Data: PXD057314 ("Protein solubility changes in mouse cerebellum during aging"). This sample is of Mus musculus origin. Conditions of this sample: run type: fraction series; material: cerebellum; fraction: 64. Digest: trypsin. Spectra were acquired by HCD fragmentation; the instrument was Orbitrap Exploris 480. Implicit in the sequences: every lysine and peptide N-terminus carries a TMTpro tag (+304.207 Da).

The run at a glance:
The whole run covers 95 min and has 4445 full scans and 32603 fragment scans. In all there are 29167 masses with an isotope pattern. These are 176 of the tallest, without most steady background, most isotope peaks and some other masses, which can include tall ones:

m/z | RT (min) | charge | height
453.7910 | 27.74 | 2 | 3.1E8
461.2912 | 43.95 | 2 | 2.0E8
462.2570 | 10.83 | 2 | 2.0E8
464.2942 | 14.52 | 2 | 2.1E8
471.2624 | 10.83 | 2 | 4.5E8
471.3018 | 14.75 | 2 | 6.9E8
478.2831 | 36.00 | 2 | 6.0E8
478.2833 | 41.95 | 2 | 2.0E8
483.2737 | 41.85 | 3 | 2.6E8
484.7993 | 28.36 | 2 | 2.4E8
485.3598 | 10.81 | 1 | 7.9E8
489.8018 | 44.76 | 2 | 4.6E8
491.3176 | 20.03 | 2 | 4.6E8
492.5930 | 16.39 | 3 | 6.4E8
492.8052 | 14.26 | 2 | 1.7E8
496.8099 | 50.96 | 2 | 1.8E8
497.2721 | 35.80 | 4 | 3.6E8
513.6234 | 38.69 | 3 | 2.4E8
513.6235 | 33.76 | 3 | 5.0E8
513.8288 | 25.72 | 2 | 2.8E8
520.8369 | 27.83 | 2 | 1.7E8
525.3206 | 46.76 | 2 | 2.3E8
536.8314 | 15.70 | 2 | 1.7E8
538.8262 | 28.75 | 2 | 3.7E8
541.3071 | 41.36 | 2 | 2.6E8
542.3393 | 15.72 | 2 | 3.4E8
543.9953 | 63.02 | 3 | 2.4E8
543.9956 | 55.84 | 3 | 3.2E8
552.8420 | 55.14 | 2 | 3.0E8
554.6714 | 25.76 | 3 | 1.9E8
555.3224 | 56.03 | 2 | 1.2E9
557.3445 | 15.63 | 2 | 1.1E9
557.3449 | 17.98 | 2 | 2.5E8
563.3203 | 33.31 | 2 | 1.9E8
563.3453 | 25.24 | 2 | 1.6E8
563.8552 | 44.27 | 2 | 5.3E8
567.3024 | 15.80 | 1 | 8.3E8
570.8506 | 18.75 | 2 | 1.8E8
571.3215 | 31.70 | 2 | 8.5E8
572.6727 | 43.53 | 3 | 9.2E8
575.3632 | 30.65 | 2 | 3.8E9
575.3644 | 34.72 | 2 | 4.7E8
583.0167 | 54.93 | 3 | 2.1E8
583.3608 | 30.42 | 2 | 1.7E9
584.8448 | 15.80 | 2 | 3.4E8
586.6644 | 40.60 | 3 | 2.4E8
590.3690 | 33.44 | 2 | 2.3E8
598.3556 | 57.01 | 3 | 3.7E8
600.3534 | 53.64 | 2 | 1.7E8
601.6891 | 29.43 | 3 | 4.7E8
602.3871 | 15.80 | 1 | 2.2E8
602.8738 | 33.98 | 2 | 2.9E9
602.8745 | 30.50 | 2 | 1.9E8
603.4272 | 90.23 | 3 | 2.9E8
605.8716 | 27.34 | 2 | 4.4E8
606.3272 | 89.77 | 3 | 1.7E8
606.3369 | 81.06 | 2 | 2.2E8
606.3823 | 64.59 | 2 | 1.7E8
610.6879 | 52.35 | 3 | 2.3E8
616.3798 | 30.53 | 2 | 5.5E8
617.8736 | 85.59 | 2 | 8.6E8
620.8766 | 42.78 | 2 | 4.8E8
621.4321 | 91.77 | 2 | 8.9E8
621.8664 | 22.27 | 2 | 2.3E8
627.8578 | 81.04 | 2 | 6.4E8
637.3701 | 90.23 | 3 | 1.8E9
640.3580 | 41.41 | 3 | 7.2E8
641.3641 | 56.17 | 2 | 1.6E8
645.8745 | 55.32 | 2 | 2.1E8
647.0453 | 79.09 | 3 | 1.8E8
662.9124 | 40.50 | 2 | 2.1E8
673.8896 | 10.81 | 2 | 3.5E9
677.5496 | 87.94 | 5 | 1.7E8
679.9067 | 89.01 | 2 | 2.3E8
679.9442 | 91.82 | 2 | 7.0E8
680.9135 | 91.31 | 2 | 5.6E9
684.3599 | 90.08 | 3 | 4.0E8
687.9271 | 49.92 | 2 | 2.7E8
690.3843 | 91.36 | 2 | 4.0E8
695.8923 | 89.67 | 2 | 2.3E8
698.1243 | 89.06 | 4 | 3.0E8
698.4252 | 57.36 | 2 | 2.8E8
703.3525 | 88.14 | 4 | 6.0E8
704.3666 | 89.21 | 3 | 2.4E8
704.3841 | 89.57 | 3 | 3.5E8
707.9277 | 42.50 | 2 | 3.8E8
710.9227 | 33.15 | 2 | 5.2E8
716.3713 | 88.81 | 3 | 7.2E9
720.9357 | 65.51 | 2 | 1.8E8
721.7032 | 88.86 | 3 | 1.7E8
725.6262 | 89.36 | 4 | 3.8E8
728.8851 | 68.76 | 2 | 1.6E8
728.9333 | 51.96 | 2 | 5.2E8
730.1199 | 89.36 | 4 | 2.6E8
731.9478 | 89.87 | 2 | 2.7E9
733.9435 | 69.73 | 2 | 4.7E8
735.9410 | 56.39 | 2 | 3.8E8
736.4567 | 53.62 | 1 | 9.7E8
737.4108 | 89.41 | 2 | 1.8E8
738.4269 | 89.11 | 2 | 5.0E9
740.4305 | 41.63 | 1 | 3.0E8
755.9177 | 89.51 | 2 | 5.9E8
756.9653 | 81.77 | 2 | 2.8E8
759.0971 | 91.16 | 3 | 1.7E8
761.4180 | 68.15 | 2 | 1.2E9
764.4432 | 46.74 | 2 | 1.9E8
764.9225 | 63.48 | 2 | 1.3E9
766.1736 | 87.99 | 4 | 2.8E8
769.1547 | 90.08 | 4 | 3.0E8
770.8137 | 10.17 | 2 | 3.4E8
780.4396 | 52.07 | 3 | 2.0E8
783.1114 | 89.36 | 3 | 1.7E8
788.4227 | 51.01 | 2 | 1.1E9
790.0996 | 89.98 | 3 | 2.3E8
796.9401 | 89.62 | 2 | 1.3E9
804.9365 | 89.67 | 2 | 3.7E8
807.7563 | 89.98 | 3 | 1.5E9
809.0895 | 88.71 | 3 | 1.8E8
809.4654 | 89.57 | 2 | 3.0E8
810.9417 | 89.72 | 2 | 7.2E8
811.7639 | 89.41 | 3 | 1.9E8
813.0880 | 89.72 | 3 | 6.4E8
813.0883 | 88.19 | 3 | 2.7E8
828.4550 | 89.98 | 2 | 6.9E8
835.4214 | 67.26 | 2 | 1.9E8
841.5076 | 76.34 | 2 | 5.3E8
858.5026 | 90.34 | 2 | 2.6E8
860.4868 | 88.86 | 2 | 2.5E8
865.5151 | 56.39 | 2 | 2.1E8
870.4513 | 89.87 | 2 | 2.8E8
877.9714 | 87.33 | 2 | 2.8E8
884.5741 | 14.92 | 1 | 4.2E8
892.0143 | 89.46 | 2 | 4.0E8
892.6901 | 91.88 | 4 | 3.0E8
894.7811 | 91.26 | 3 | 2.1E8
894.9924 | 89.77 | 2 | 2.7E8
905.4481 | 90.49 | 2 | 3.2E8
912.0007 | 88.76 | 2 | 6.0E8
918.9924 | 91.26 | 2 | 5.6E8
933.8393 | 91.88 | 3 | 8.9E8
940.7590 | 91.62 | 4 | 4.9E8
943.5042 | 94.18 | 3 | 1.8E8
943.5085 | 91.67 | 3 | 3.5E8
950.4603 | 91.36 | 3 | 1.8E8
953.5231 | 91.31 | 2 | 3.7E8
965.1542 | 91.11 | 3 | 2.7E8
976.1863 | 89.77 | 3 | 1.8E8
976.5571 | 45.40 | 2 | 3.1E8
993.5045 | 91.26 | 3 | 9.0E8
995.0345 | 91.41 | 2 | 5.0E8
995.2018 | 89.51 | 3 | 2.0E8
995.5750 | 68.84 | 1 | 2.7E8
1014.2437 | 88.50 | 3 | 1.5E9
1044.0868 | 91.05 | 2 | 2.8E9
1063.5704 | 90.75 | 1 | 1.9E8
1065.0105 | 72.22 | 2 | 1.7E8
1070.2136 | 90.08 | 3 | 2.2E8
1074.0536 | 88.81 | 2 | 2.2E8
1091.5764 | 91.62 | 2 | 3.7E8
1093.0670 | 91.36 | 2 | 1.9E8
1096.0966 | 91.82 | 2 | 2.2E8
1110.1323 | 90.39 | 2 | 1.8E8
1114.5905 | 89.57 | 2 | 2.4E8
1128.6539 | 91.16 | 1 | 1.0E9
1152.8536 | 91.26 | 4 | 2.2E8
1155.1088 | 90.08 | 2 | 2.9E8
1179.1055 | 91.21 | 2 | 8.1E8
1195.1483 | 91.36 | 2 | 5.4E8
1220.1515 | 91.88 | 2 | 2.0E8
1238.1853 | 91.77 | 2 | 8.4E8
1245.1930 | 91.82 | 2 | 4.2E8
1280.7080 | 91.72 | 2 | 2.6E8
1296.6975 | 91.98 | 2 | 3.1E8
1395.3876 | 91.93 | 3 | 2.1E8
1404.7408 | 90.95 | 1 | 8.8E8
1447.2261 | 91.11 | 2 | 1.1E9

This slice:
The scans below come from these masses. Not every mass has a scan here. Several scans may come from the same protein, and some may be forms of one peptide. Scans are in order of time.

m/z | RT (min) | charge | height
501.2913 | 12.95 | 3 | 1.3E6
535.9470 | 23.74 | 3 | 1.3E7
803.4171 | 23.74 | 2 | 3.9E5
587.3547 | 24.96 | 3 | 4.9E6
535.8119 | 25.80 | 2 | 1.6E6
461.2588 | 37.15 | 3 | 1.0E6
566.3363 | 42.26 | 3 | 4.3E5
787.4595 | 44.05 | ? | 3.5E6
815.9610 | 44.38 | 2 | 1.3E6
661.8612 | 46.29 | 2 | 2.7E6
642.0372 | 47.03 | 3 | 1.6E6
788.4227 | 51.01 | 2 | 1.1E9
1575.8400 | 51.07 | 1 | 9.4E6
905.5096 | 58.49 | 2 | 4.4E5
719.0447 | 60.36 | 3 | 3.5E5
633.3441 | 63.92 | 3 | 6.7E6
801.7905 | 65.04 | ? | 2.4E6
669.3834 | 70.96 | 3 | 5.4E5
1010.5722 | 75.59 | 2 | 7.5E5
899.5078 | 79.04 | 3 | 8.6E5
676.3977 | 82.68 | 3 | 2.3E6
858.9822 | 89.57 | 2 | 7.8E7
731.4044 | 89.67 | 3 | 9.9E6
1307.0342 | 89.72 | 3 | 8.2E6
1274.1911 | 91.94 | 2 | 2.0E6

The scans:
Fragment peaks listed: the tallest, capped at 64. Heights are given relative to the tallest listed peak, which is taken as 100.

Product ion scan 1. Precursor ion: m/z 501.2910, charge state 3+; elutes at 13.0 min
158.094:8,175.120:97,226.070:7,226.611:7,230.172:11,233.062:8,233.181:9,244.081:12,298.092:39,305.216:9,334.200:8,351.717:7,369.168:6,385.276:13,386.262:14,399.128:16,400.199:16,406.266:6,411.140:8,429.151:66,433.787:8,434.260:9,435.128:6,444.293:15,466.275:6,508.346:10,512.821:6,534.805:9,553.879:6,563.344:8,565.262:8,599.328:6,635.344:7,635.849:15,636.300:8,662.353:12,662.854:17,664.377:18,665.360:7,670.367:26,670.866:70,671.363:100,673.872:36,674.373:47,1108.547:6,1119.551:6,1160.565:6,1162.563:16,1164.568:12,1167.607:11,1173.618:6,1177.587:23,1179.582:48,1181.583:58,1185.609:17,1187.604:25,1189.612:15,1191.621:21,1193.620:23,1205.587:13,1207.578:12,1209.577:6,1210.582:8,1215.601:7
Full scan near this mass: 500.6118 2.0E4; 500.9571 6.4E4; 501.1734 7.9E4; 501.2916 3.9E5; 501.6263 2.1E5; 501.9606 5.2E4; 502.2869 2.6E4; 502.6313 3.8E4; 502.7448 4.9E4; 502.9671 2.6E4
Suggested sequence: EKASTSDR
Estimated probability: 0.90
Not ruled out: none found
Protein: Scaffold attachment factor B1 (Safb, D3YXK2)
Fragment annotation: y1 = 175.120; y5 = 565.262; y6 = 636.300; y7^2 = 534.805; b1 = 434.260; b2^2 = 433.787; b4^2 = 512.821; b5^2 = 563.344; b7^2 = 664.377; y1-NH3 = 158.094; a1 = 406.266; whole tag = 305.216

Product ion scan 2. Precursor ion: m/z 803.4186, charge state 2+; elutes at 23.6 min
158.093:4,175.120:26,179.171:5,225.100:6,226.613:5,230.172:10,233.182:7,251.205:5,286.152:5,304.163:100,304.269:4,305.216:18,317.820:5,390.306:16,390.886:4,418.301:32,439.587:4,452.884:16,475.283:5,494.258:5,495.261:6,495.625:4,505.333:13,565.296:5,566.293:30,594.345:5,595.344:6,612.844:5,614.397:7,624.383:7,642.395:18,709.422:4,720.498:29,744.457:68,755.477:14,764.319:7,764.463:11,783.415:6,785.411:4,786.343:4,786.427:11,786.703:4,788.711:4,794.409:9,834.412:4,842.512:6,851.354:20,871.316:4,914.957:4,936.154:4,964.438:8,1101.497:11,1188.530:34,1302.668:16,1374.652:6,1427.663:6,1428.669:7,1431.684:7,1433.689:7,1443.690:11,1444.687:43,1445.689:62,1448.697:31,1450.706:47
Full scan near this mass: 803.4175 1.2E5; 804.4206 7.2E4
Suggested sequence: ISHLSGSGSGDER
Estimated probability: 0.99
Not ruled out: none found
Protein: RNA-binding protein 15 (Rbm15, Q0VBL3)
Fragment annotation: y1 = 175.120; y2 = 304.163; y8 = 764.319; y9 = 851.354; y10 = 964.438; y11 = 1101.497; y12 = 1188.530; b1 = 418.301; b2 = 505.333; b3 = 642.395; b4 = 755.477; b5 = 842.512; b11 = 1302.668; y1-NH3 = 158.093; y2-H2O = 286.152; b3-H2O = 624.383; a1 = 390.306; a3 = 614.397; parent-H2O^2 = 794.409; SH internal = 225.100; whole tag = 305.216

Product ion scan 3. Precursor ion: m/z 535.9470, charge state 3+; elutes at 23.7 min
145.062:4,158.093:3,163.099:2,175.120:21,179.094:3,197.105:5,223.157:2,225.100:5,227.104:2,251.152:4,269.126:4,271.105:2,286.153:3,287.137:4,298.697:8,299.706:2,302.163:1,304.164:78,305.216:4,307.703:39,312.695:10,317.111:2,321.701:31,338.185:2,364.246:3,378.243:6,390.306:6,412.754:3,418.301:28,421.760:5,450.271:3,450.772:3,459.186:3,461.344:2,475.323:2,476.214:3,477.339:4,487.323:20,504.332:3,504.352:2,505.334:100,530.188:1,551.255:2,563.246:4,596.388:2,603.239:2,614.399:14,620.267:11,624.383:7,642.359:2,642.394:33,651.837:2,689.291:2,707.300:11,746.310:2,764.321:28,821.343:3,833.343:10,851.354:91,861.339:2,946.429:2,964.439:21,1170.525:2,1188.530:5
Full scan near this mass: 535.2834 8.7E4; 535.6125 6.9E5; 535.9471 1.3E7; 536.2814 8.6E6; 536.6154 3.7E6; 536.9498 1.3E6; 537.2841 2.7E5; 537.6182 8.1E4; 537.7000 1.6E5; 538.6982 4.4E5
Same neutral mass as scan 2, at another charge and at about the same time. The peaks in common include scan 2's b2, b3, y1, y2, y8, y9, y10 and y12.
Suggested sequence: ISHLSGSGSGDER
Estimated probability: 0.99
Not ruled out: none found
Protein: RNA-binding protein 15 (Rbm15, Q0VBL3)
Fragment annotation: y1 = 175.120; y2 = 304.164; y4 = 476.214; y5 = 563.246; y6 = 620.267; y7 = 707.300; y8 = 764.321; y9 = 851.354; y10 = 964.439; y11^2 = 551.255; y12 = 1188.530; b1 = 418.301; b2 = 505.334; b3 = 642.394; b3^2 = 321.701; b4^2 = 378.243; b5^2 = 421.760; b6^2 = 450.271; b11^2 = 651.837; y1-NH3 = 158.093; y2-H2O = 286.153; y2-NH3 = 287.137; y4-NH3 = 459.186; y6-NH3 = 603.239; y7-H2O = 689.291; y8-H2O = 746.310; y9-H2O = 833.343; y10-H2O = 946.429; y12-H2O = 1170.525; b2-H2O = 487.323; b3-H2O = 624.383; b3-H2O^2 = 312.695; b5-H2O^2 = 412.754; a1 = 390.306; a2 = 477.339; a3 = 614.399; SG internal = 145.062; SH-CO internal = 197.105; HL-CO internal = 223.157; SH internal = 225.100; HL internal = 251.152; GSGD internal = 317.111; SHL internal = 338.185; whole tag = 305.216; b6^2 isotope = 450.772

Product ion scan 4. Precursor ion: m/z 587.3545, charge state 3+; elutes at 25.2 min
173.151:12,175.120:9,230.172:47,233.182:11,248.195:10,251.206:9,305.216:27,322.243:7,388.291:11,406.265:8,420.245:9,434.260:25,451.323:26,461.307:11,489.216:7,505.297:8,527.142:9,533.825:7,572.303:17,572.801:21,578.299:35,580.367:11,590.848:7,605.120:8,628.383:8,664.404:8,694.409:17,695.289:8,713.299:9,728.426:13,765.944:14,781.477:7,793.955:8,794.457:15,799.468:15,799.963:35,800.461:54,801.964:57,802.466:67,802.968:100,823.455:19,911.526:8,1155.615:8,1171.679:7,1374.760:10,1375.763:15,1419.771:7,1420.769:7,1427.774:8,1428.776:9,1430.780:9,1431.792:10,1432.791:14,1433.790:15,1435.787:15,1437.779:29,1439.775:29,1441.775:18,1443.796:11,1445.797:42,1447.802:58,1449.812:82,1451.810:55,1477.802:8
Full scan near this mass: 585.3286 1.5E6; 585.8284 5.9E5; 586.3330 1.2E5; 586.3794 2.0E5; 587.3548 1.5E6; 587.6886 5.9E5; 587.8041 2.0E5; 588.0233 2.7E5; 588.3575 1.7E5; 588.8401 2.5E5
Suggested sequence: EAKENEK
Estimated probability: 0.90
Not ruled out: none found
Protein: Zinc finger CCCH domain-containing protein 6 (Zc3h6, Q8BYK8) (or a close relative)
Fragment annotation: y1 = 451.323; y2 = 580.367; y3 = 694.409; y4 = 823.455; y5^2 = 628.383; b1 = 434.260; b2 = 505.297; b4^2 = 533.825; b5^2 = 590.848; a1 = 406.265; whole tag = 305.216

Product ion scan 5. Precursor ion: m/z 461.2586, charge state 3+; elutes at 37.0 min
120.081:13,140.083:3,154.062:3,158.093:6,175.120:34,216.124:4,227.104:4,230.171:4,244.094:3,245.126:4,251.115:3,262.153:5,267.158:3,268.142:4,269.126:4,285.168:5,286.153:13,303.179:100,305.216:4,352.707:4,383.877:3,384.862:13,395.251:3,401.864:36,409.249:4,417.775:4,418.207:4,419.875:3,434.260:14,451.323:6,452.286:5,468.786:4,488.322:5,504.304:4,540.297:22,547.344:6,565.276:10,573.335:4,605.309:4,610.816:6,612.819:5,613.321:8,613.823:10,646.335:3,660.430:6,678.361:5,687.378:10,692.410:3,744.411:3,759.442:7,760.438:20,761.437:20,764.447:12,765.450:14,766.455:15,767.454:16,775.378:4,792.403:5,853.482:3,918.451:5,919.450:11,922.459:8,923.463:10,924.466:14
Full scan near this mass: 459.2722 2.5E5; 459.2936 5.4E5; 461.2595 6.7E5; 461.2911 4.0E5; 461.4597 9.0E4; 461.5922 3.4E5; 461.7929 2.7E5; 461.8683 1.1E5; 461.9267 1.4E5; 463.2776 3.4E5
Suggested sequence: ERNIFDQR
Estimated probability: 0.99
Not ruled out: none found
Protein: Glutathione synthetase (Gss, P51855)
Fragment annotation: y1 = 175.120; y2 = 303.179; y3 = 418.207; y4 = 565.276; y5 = 678.361; y6 = 792.403; b1 = 434.260; b3^2 = 352.707; b4^2 = 409.249; b6^2 = 540.297; y1-NH3 = 158.093; y2-H2O = 285.168; y2-NH3 = 286.153; y6-NH3 = 775.378; b2-NH3 = 573.335; b3-NH3 = 687.378; DQ internal = 244.094; imm. F = 120.081; whole tag = 305.216

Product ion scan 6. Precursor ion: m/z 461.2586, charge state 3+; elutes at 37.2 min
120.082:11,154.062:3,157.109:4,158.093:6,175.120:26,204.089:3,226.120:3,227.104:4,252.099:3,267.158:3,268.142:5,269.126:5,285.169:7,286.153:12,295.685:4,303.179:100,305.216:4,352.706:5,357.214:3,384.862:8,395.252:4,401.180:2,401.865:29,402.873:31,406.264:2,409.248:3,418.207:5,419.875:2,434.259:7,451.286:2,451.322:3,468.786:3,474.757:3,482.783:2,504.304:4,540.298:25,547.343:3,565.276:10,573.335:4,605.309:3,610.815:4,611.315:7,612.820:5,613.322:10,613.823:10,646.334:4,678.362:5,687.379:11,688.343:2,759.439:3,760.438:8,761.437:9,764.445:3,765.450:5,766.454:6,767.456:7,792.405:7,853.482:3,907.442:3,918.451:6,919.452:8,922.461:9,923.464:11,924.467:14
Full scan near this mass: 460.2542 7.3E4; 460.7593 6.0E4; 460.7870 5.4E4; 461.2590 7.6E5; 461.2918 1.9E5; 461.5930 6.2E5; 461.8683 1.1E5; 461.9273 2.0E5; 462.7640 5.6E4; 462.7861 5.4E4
The same precursor as scan 5 and at about the same time. The peaks in common include that scan's b4^2, b6^2, y1, y2, y3, y4, y5 and y6.
Suggested sequence: ERNIFDQR
Estimated probability: 0.99
Not ruled out: none found
Protein: Glutathione synthetase (Gss, P51855)
Fragment annotation: y1 = 175.120; y2 = 303.179; y3 = 418.207; y4 = 565.276; y5 = 678.362; y6 = 792.405; y7^2 = 474.757; b1 = 434.259; b2^2 = 295.685; b3^2 = 352.706; b4^2 = 409.248; b5^2 = 482.783; b6^2 = 540.298; y1-H2O = 157.109; y1-NH3 = 158.093; y2-H2O = 285.169; y2-NH3 = 286.153; y3-NH3 = 401.180; b2-NH3 = 573.335; b3-NH3 = 687.379; a1 = 406.264; imm. F = 120.082; whole tag = 305.216

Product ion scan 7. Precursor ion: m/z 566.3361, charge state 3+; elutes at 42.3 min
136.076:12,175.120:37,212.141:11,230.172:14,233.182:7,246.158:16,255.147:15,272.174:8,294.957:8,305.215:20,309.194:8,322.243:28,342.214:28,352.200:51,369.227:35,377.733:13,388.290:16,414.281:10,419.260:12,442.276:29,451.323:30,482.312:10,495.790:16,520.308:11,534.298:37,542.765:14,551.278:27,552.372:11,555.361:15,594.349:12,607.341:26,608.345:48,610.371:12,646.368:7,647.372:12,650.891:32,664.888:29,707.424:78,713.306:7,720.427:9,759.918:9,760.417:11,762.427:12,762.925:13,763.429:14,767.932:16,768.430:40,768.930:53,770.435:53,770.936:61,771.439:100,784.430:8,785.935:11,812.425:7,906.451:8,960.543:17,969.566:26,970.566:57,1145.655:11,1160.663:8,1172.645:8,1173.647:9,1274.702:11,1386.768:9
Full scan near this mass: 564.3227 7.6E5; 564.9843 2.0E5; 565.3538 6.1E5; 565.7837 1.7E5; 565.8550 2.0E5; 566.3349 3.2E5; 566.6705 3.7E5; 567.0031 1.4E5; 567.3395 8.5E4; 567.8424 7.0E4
Suggested sequence: TNSLNRPGALPPR
Estimated probability: 0.99
Not ruled out: none found
Protein: SH3 domain-containing kinase-binding protein 1 (Sh3kbp1, Q8R550)
Fragment annotation: y1 = 175.120; y2 = 272.174; y3 = 369.227; y4 = 482.312; y6 = 610.371; y7 = 707.424; y12^2 = 646.368; b2 = 520.308; b3 = 607.341; b4 = 720.427; b6^2 = 495.790; b9^2 = 608.345; b10^2 = 664.888; y2-NH3 = 255.147; y3-NH3 = 352.200; y9-NH3 = 960.543; y11-NH3 = 1160.663; y12-NH3 = 1274.702; whole tag = 305.215

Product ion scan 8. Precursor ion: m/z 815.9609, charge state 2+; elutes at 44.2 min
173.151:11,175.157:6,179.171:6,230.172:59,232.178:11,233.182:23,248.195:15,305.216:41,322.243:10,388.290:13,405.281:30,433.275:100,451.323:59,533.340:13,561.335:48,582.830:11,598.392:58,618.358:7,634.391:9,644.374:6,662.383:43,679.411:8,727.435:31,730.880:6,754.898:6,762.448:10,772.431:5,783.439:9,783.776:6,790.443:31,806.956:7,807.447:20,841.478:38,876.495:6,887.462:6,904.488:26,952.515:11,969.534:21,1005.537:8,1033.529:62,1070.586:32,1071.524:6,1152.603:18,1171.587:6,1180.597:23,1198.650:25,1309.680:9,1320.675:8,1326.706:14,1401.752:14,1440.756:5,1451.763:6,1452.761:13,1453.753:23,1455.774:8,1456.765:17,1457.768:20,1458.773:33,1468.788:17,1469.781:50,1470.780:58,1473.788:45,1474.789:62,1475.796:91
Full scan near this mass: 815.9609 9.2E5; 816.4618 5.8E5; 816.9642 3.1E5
Suggested sequence: QQTQNEFK
Estimated probability: 0.99
Not ruled out: none found
Protein: Selenocysteine insertion sequence-binding protein 2 (Secisbp2, Q3U1C4)
Fragment annotation: y1 = 451.323; y2 = 598.392; y3 = 727.435; y4 = 841.478; y5 = 969.534; y6 = 1070.586; y7 = 1198.650; b1 = 433.275; b2 = 561.335; b3 = 662.383; b4 = 790.443; b5 = 904.488; b6 = 1033.529; b7 = 1180.597; y5-NH3 = 952.515; b3-H2O = 644.374; b4-H2O = 772.431; b5-NH3 = 887.462; a1 = 405.281; a2 = 533.340; a3 = 634.391; a4 = 762.448; a5 = 876.495; a6 = 1005.537; a7 = 1152.603; parent-H2O^2 = 806.956; parent-NH3^2 = 807.447; whole tag = 305.216

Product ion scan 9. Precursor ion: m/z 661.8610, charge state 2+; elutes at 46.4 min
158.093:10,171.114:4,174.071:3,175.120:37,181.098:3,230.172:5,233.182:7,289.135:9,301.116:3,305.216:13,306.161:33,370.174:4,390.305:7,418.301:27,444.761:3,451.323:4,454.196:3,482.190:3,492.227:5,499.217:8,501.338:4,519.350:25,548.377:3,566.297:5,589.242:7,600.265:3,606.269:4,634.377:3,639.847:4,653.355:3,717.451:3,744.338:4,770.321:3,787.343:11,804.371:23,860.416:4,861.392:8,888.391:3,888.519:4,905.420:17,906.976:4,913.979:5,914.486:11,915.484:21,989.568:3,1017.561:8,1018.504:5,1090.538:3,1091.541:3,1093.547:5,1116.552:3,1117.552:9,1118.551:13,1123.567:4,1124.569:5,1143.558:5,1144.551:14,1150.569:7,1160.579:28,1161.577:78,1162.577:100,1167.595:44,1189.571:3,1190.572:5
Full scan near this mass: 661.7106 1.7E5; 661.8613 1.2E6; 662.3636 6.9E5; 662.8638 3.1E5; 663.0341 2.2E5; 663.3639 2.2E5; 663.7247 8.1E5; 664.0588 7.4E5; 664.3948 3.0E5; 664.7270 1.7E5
Suggested sequence: LTPTNGEMR
Estimated probability: 0.99
Not ruled out: none found
Protein: ATP-binding cassette sub-family F member 1 (Abcf1, Q6P542)
Fragment annotation: y1 = 175.120; y2 = 306.161; y4 = 492.227; y5 = 606.269; y7 = 804.371; y8 = 905.420; b1 = 418.301; b2 = 519.350; b4 = 717.451; b6 = 888.519; b7 = 1017.561; y1-NH3 = 158.093; y2-NH3 = 289.135; y5-NH3 = 589.242; y7-NH3 = 787.343; y8-NH3 = 888.391; b2-H2O = 501.338; a1 = 390.305; a7 = 989.568; NGE internal = 301.116; PTNG internal = 370.174; PTNGE internal = 499.217; whole tag = 305.216

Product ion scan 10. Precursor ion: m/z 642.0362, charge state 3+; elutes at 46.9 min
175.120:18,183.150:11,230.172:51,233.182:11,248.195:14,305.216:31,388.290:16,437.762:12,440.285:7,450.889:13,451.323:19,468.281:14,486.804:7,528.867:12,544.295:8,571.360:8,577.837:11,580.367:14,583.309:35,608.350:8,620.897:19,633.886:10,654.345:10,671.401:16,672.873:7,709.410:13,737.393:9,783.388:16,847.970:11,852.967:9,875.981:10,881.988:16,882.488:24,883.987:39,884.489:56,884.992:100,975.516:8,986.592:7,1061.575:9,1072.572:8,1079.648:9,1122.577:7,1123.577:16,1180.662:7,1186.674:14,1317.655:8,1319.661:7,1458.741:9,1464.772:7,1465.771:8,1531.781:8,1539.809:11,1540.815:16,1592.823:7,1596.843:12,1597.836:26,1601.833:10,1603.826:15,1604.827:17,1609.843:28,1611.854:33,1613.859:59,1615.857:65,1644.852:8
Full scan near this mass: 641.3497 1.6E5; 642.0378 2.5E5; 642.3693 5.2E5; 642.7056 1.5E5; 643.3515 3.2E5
Suggested sequence: YDAEKEEK
Estimated probability: 0.99
Not ruled out: none found
Protein: Intermembrane lipid transfer protein VPS13C (Vps13c, Q8BX70)
Fragment annotation: y1 = 451.323; y2 = 580.367; y3 = 709.410; y4^2 = 571.360; y6^2 = 671.401; b1 = 468.281; b2 = 583.309; b3 = 654.345; b4 = 783.388; b5^2 = 608.350; b6^2 = 672.873; b7^2 = 737.393; a1 = 440.285; whole tag = 305.216

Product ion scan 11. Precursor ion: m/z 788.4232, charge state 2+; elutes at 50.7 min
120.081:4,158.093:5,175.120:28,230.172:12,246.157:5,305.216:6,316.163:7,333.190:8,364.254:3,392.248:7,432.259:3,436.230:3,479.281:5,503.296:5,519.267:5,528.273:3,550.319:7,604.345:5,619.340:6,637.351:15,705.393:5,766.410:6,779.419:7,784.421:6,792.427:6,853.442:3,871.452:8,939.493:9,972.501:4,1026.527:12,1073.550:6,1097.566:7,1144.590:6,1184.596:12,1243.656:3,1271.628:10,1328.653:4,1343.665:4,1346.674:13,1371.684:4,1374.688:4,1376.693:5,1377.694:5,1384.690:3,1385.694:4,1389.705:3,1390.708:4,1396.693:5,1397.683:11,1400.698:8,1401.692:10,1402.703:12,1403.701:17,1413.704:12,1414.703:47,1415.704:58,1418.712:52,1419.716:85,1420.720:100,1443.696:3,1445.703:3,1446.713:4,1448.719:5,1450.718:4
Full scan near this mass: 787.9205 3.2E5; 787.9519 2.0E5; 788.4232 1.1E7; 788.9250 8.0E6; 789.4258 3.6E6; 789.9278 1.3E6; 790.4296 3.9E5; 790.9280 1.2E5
Suggested sequence: SSASFSTTAVSAR
Estimated probability: 0.99
Not ruled out: none found
Protein: Syntaxin-binding protein 1 (Stxbp1, O08599)
Fragment annotation: y1 = 175.120; y2 = 246.157; y3 = 333.190; y4 = 432.259; y5 = 503.296; y6 = 604.345; y7 = 705.393; y8 = 792.427; y9 = 939.493; y10 = 1026.527; y11 = 1097.566; y12 = 1184.596; b1 = 392.248; b2 = 479.281; b3 = 550.319; b4 = 637.351; b5 = 784.421; b6 = 871.452; b7 = 972.501; b8 = 1073.550; b9 = 1144.590; b10 = 1243.656; y1-NH3 = 158.093; y3-NH3 = 316.163; b4-H2O = 619.340; b5-H2O = 766.410; b6-H2O = 853.442; a1 = 364.254; parent-H2O^2 = 779.419; imm. F = 120.081; whole tag = 305.216

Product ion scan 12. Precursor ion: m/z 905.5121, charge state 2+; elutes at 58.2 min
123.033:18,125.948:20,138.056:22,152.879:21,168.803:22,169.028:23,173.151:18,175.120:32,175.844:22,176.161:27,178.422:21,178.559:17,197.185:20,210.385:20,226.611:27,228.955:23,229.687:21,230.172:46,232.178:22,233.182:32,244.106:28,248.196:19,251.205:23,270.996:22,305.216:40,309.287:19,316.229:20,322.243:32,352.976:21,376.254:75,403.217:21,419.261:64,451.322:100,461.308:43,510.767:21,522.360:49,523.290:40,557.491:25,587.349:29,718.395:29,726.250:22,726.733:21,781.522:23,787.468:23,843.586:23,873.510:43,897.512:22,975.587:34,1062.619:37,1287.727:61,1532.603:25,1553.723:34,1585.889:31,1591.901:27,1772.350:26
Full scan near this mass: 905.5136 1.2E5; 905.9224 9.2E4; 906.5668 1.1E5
Suggested sequence: AM(ox)PQSPENIAK
Estimated probability: 0.99
Not ruled out: none found
Protein: Intermembrane lipid transfer protein VPS13C (Vps13c, Q8BX70)
Fragment annotation: y1 = 451.322; y2 = 522.360; y6 = 975.587; y7 = 1062.619; y9 = 1287.727; b1 = 376.254; b2 = 523.290; parent-CH4SO^2 = 873.510; whole tag = 305.216

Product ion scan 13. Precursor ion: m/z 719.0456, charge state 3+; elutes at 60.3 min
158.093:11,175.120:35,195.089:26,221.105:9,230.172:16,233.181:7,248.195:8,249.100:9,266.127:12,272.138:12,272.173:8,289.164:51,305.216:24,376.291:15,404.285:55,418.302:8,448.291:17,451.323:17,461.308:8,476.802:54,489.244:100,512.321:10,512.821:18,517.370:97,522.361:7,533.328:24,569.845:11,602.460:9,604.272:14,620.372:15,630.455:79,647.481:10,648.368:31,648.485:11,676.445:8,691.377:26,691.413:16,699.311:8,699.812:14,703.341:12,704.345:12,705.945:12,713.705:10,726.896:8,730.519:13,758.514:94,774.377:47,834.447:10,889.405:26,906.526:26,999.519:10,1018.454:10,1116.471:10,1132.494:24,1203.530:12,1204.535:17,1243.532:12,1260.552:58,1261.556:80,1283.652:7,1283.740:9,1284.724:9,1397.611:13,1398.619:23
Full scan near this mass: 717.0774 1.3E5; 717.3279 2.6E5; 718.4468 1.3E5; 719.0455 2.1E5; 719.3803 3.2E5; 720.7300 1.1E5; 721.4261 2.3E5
Suggested sequence: VLLQHGANEDAVDAENR
Estimated probability: 0.99
Not ruled out: none found
Protein: Ankrd35 protein (Ankrd35, A6H648)
Fragment annotation: y1 = 175.120; y2 = 289.164; y4 = 489.244; y5 = 604.272; y6 = 703.341; y7 = 774.377; y8 = 889.405; y9 = 1018.454; y10 = 1132.494; y11 = 1203.530; y12 = 1260.552; y13 = 1397.611; y13^2 = 699.311; b1 = 404.285; b2 = 517.370; b3 = 630.455; b4 = 758.514; b5^2 = 448.291; b6^2 = 476.802; b7^2 = 512.321; b10^2 = 691.377; b11^2 = 726.896; y1-NH3 = 158.093; y2-NH3 = 272.138; y12-NH3 = 1243.532; a1 = 376.291; a3 = 602.460; a4 = 730.519; HG internal = 195.089; QH internal = 266.127; whole tag = 305.216; y11 isotope = 1204.535; y12 isotope = 1261.556

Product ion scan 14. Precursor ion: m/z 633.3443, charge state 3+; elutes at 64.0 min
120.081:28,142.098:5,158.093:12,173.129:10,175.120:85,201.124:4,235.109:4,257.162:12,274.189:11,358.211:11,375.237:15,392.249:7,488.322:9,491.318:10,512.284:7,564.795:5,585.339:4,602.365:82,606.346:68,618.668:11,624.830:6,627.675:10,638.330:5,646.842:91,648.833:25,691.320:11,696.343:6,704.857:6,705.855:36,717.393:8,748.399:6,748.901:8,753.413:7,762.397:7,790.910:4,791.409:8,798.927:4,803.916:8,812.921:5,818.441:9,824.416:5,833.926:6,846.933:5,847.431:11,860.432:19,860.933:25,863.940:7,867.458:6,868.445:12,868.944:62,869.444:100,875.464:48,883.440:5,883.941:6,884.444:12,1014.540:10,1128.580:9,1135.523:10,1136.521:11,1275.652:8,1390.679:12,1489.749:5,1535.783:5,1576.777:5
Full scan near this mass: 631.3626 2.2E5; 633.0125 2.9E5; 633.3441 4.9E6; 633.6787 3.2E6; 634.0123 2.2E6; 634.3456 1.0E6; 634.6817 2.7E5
Suggested sequence: SVDFNRGTDNITVR
Estimated probability: 0.99
Not ruled out: none found
Protein: Limbic system-associated membrane protein (Lsamp, Q8BLK3)
Fragment annotation: y1 = 175.120; y2 = 274.189; y3 = 375.237; y4 = 488.322; y5 = 602.365; y6 = 717.393; y7 = 818.441; y8 = 875.464; y11^2 = 646.842; b1 = 392.249; b2 = 491.318; b3 = 606.346; b4 = 753.413; b5 = 867.458; b6^2 = 512.284; b9^2 = 648.833; b10^2 = 705.855; b11^2 = 762.397; b12^2 = 812.921; y1-NH3 = 158.093; y2-NH3 = 257.162; y3-NH3 = 358.211; y5-NH3 = 585.339; y9-NH3 = 1014.540; y10-NH3 = 1128.580; y10-NH3^2 = 564.795; y11-NH3 = 1275.652; y11-NH3^2 = 638.330; y12-NH3 = 1390.679; y13-NH3 = 1489.749; b12-H2O^2 = 803.916; TV-CO internal = 173.129; TV internal = 201.124; imm. F = 120.081

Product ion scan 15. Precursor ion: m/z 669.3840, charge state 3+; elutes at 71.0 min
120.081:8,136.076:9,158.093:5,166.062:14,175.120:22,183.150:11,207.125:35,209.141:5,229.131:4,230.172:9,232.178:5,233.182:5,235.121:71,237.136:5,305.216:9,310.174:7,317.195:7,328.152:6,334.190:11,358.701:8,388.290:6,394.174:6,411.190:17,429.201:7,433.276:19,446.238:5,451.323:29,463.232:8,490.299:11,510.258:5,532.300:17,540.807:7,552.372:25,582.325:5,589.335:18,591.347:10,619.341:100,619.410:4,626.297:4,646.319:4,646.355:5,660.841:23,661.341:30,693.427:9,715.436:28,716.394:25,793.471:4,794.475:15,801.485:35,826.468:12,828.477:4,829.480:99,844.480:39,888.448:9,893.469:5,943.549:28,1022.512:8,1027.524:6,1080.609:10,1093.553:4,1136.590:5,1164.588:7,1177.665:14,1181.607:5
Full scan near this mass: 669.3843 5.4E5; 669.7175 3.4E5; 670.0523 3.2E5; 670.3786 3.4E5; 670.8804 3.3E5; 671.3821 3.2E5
Suggested sequence: QGEPIPHVEYTK
Estimated probability: 0.99
Not ruled out: none found
Protein: Tyrosine 3-monooxygenase (Th, P24529)
Fragment annotation: y1 = 451.323; y2 = 552.372; y3 = 715.436; y4 = 844.480; y5 = 943.549; y6 = 1080.609; y6^2 = 540.807; y7 = 1177.665; y7^2 = 589.335; b1 = 433.276; b2 = 490.299; b3 = 619.341; b4 = 716.394; b5 = 829.480; b7^2 = 532.300; b9^2 = 646.355; y4-H2O = 826.468; a3 = 591.347; a5 = 801.485; PH-CO internal = 207.125; HV-CO internal = 209.141; PH internal = 235.121; HV internal = 237.136; PHV internal = 334.190; PHVE internal = 463.232; PHVEY internal = 626.297; imm. Y = 136.076; whole tag = 305.216

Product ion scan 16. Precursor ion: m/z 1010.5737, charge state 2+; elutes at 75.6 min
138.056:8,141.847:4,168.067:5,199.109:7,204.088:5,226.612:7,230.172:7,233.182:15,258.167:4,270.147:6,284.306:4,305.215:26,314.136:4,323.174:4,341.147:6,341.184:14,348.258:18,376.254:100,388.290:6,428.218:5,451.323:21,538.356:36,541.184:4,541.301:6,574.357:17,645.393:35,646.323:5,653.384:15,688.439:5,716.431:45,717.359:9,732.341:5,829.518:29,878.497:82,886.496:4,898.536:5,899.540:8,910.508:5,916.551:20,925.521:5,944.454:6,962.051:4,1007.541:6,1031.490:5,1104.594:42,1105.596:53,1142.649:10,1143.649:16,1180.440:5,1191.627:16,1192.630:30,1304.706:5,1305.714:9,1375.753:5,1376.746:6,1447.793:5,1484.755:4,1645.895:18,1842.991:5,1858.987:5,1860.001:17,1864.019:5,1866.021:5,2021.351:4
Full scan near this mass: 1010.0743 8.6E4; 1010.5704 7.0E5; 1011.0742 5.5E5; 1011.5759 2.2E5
Suggested sequence: APTAALSPEPQDSK
Estimated probability: 0.99
Not ruled out: none found
Protein: Scaffold attachment factor B1 (Safb, D3YXK2) (or a close relative)
Fragment annotation: y1 = 451.323; y2 = 538.356; y3 = 653.384; y5 = 878.497; y6 = 1007.541; y7 = 1104.594; y8 = 1191.627; y9 = 1304.706; y10 = 1375.753; b1 = 376.254; b3 = 574.357; b4 = 645.393; b5 = 716.431; b6 = 829.518; b7 = 916.551; b9 = 1142.649; b7-H2O = 898.536; a1 = 348.258; a5 = 688.439; PT internal = 199.109; PTA internal = 270.147; SPE internal = 314.136; PQD internal = 341.147; PTAA internal = 341.184; PTAALS internal = 541.301; whole tag = 305.215; y7 isotope = 1105.596; y10 isotope = 1376.746

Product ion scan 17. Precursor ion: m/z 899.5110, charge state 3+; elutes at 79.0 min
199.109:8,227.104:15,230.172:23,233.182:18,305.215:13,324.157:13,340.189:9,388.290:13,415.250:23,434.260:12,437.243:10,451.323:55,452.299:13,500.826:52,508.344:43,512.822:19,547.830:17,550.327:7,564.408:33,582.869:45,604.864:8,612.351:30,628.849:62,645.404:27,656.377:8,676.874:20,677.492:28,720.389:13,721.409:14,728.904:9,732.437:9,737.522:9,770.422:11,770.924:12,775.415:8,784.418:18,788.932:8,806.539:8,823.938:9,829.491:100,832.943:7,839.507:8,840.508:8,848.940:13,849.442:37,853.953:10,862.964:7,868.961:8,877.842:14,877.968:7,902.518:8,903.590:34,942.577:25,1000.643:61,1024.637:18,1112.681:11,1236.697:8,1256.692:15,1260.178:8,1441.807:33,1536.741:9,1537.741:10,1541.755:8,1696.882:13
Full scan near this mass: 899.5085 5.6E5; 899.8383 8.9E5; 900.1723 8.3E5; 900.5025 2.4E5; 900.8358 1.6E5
Suggested sequence: KNQDEESQEPPELLK
Estimated probability: 0.99
Not ruled out: none found
Protein: ATP-binding cassette sub-family F member 1 (Abcf1, Q6P542)
Fragment annotation: y1 = 451.323; y2 = 564.408; y3 = 677.492; y4 = 806.539; y5 = 903.590; y5^2 = 452.299; y6 = 1000.643; y6^2 = 500.826; b1 = 737.522; b4^2 = 547.830; b5^2 = 612.351; b6^2 = 676.874; b7^2 = 720.389; b8^2 = 784.418; b9 = 1696.882; b9^2 = 848.940; y10-NH3^2 = 728.904; b8-H2O^2 = 775.415; EPP internal = 324.157; PEL internal = 340.189; PPEL internal = 437.243; PPELL internal = 550.327; whole tag = 305.215

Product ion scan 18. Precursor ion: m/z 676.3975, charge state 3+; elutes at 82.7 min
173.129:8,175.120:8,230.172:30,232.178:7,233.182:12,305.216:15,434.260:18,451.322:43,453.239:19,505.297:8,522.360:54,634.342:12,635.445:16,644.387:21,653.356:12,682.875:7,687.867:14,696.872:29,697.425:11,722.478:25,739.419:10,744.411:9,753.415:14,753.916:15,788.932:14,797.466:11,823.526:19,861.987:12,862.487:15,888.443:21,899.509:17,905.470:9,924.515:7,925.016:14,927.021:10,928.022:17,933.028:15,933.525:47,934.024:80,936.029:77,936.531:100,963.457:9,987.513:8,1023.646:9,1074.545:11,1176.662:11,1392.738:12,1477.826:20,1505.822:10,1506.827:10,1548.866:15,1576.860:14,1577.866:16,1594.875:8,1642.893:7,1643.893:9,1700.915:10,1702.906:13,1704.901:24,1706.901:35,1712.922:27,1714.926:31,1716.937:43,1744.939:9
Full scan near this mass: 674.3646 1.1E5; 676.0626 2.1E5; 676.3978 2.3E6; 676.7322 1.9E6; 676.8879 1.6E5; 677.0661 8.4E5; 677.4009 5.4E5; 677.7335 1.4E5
Suggested sequence: EAERDVSLTSLAK
Estimated probability: 0.99
Not ruled out: none found
Protein: Gem (Nuclear organelle) associated protein 4 (Gemin4, Q6P6L6)
Fragment annotation: y1 = 451.322; y2 = 522.360; y3 = 635.445; y4 = 722.478; y5 = 823.526; y7 = 1023.646; y10^2 = 697.425; y12^2 = 797.466; b1 = 434.260; b2 = 505.297; b3 = 634.342; b5 = 905.470; b5^2 = 453.239; b9^2 = 653.356; b10 = 1392.738; b10^2 = 696.872; b11 = 1505.822; b11^2 = 753.415; b12 = 1576.860; b12^2 = 788.932; b5-NH3 = 888.443; b6-NH3 = 987.513; b7-NH3 = 1074.545; b10-H2O^2 = 687.867; b11-H2O^2 = 744.411; a11 = 1477.826; a12 = 1548.866; whole tag = 305.216; b11^2 isotope = 753.916; b11 isotope = 1506.827; b12 isotope = 1577.866

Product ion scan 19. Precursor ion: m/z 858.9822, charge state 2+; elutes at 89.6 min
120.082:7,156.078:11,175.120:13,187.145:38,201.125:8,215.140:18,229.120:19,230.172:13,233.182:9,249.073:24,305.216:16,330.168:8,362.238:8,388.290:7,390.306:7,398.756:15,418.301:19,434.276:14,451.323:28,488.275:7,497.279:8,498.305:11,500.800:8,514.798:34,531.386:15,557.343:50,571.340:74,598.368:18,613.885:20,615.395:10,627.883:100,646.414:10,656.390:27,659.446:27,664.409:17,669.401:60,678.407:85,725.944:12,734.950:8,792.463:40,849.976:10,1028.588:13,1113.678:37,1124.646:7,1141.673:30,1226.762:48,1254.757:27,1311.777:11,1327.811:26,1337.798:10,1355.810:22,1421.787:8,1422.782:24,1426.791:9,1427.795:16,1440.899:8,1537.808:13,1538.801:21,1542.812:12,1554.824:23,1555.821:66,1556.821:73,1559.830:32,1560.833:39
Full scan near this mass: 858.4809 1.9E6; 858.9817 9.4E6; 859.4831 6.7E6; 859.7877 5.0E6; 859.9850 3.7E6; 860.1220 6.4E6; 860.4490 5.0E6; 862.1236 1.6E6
Suggested sequence: GPRPQTSLLTLDD
Estimated probability: 0.99
Not ruled out: none found
Protein: Gag-Pol polyprotein (A0A240FAT1)
Fragment annotation: y2 = 249.073; b1 = 362.238; b3 = 615.395; b7 = 1028.588; b7^2 = 514.798; b8 = 1141.673; b8^2 = 571.340; b9 = 1254.757; b9^2 = 627.883; b10 = 1355.810; b10^2 = 678.407; b11^2 = 734.950; b12^2 = 792.463; b3-NH3 = 598.368; b8-NH3 = 1124.646; b10-H2O = 1337.798; b10-H2O^2 = 669.401; b11-H2O^2 = 725.944; a8 = 1113.678; a9 = 1226.762; a10 = 1327.811; parent-H2O^2 = 849.976; TLD internal = 330.168; whole tag = 305.216

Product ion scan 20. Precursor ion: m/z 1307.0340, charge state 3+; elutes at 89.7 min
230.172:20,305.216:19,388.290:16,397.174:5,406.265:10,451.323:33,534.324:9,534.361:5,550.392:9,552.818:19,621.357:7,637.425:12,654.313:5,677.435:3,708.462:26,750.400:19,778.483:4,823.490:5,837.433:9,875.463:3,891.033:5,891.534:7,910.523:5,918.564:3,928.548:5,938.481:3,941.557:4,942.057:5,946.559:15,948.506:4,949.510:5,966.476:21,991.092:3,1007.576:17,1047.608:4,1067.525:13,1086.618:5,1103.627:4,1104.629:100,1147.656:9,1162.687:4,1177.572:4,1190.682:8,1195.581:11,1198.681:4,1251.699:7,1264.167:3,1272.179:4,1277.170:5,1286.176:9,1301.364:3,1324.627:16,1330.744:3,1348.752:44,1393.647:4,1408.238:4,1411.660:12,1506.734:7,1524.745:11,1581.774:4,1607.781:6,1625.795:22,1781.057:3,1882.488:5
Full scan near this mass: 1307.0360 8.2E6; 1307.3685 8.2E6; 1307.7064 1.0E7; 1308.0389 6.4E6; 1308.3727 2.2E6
Suggested sequence: TQSESETQESLTPSEVTKPFPPSDASVK
Estimated probability: 0.99
Not ruled out: none found
Protein: Ankyrin-2 (Ank2, Q8C8R3)
Fragment annotation: y1 = 451.323; y2 = 550.392; y3 = 637.425; y4 = 708.462; y5 = 823.490; y6 = 910.523; y7 = 1007.576; y8 = 1104.629; y8^2 = 552.818; y9 = 1251.699; y10 = 1348.752; y11 = 1781.057; y11^2 = 891.033; y12^2 = 941.557; y13^2 = 991.092; y16^2 = 1147.656; b1 = 406.265; b2 = 534.324; b3 = 621.357; b4 = 750.400; b5 = 837.433; b6 = 966.476; b7 = 1067.525; b8 = 1195.581; b9 = 1324.627; b10 = 1411.660; b11 = 1524.745; b12 = 1625.795; b18^2 = 1286.176; b20^2 = 1408.238; y8-H2O = 1086.618; y10-H2O = 1330.744; b8-H2O = 1177.572; b10-H2O = 1393.647; b11-H2O = 1506.734; b12-H2O = 1607.781; b18-H2O^2 = 1277.170; a6 = 938.481; parent-NH3^3 = 1301.364; PPSD internal = 397.174; TK internal = 534.361; KPF internal = 677.435; TKPF internal = 778.483; PSEVTK internal = 946.559; whole tag = 305.216; y11^2 isotope = 891.534; y12^2 isotope = 942.057

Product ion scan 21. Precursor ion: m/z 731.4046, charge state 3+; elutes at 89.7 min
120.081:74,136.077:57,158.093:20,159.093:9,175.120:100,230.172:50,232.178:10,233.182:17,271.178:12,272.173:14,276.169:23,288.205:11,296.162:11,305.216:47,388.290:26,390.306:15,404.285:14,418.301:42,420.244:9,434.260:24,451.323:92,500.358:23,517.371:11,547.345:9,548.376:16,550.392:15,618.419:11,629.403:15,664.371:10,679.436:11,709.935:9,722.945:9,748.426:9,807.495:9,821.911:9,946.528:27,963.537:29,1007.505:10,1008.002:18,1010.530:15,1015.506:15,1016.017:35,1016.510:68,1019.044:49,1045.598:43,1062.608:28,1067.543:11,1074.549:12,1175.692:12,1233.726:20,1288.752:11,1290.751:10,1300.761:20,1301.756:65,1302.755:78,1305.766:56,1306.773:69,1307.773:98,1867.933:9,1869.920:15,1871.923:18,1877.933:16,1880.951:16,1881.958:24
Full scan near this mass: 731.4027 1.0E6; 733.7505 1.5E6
Suggested sequence: EIGSERDFFQEVK
Estimated probability: 0.90
Not ruled out: none found
Protein: Thioredoxin domain-containing protein 9 (Txndc9, Q9CQ79)
Fragment annotation: y1 = 451.323; y2 = 550.392; y3 = 679.436; y4 = 807.495; b1 = 434.260; b2 = 547.345; b11^2 = 821.911; b7-NH3 = 1074.549; imm. F = 120.081; whole tag = 305.216
Another precursor seems to contribute: IVTSEEVIIR, charge 2, m/z 731.95; its peaks: y1 = 175.120; y2 = 288.205; y4 = 500.358; b2 = 517.371; b3 = 618.419; y5 = 629.403; y8 = 946.528; b6 = 963.537; y9 = 1045.598; b7 = 1062.608; b8 = 1175.692

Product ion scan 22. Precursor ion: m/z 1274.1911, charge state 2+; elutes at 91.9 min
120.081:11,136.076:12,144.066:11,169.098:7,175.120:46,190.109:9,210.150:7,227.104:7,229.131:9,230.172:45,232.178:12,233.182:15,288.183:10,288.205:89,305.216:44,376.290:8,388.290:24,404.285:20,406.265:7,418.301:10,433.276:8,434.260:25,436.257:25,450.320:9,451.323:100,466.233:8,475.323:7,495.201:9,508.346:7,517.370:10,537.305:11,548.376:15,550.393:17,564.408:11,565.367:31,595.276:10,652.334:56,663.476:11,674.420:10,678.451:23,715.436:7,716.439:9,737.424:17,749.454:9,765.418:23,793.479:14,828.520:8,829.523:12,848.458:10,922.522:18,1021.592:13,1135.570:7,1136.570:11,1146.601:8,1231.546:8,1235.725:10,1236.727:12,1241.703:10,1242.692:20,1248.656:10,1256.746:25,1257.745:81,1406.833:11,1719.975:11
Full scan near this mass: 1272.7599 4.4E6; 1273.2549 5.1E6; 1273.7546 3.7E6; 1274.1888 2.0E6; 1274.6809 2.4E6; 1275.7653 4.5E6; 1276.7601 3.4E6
Suggested sequence: MTDIM(ox)TEGITIVEDINK
Estimated probability: 0.99
Not ruled out: none found
Protein: Syntaxin-binding protein 1 (Stxbp1, O08599)
Fragment annotation: y1 = 451.323; y2 = 565.367; y3 = 678.451; y4 = 793.479; y5 = 922.522; y6 = 1021.592; y8 = 1235.725; b1 = 436.257; b2 = 537.305; b3 = 652.334; b4 = 765.418; b5-CH4SO = 848.458; b8-CH4SO = 1135.570; b9-CH4SO = 1248.656; a4 = 737.424; whole tag = 305.216; y8 isotope = 1236.727

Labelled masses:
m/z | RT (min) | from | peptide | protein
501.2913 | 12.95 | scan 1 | EKASTSDR | Safb
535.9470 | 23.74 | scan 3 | ISHLSGSGSGDER | Rbm15
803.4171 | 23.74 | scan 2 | ISHLSGSGSGDER | Rbm15
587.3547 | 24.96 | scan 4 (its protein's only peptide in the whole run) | EAKENEK | Zc3h6 (or a close relative) (rests on one peptide)
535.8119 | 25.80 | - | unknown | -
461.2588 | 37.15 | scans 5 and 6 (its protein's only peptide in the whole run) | ERNIFDQR | Gss (rests on one peptide)
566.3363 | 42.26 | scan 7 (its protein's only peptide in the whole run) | TNSLNRPGALPPR | Sh3kbp1 (rests on one peptide)
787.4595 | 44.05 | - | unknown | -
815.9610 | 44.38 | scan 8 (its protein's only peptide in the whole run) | QQTQNEFK | Secisbp2 (rests on one peptide)
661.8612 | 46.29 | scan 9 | LTPTNGEMR | Abcf1
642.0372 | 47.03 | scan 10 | YDAEKEEK | Vps13c
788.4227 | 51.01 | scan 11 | SSASFSTTAVSAR | Stxbp1
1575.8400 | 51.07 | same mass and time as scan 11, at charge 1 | SSASFSTTAVSAR | Stxbp1
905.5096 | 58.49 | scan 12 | AM(ox)PQSPENIAK | Vps13c
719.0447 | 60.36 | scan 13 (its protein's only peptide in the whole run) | VLLQHGANEDAVDAENR | Ankrd35 (rests on one peptide)
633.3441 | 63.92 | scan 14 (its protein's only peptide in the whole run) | SVDFNRGTDNITVR | Lsamp (rests on one peptide)
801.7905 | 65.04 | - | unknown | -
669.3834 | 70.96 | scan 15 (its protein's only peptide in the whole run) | QGEPIPHVEYTK | Th (rests on one peptide)
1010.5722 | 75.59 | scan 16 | APTAALSPEPQDSK | Safb (or a close relative)
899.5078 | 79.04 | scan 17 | KNQDEESQEPPELLK | Abcf1
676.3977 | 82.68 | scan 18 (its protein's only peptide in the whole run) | EAERDVSLTSLAK | Gemin4 (rests on one peptide)
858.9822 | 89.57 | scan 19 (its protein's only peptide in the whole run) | GPRPQTSLLTLDD | Gag-Pol polyprotein (A0A240FAT1) (rests on one peptide)
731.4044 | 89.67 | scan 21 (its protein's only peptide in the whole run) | EIGSERDFFQEVK | Txndc9 (rests on one peptide)
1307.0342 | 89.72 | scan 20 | TQSESETQESLTPSEVTKPFPPSDASVK | Ank2
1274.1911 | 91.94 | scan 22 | MTDIM(ox)TEGITIVEDINK | Stxbp1

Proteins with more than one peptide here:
- Scans 1 and 16: 2 peptides of Scaffold attachment factor B1 (Safb, D3YXK2). These scans cover residues 360-373 and 524-531 of its 937 residues. 1 of the peptides could also come from a close relative.
- Scans 9 and 17: 2 peptides of ATP-binding cassette sub-family F member 1 (Abcf1, Q6P542). These scans cover residues 581-595 and 667-675 of its 837 residues.
- Scans 10 and 12: 2 peptides of Intermembrane lipid transfer protein VPS13C (Vps13c, Q8BX70). These scans cover residues 98-105 and 2062-2072 of its 3748 residues.
- Scans 11 and 22: 2 peptides of Syntaxin-binding protein 1 (Stxbp1, O08599). These scans cover residues 47-63 and 506-518 of its 594 residues.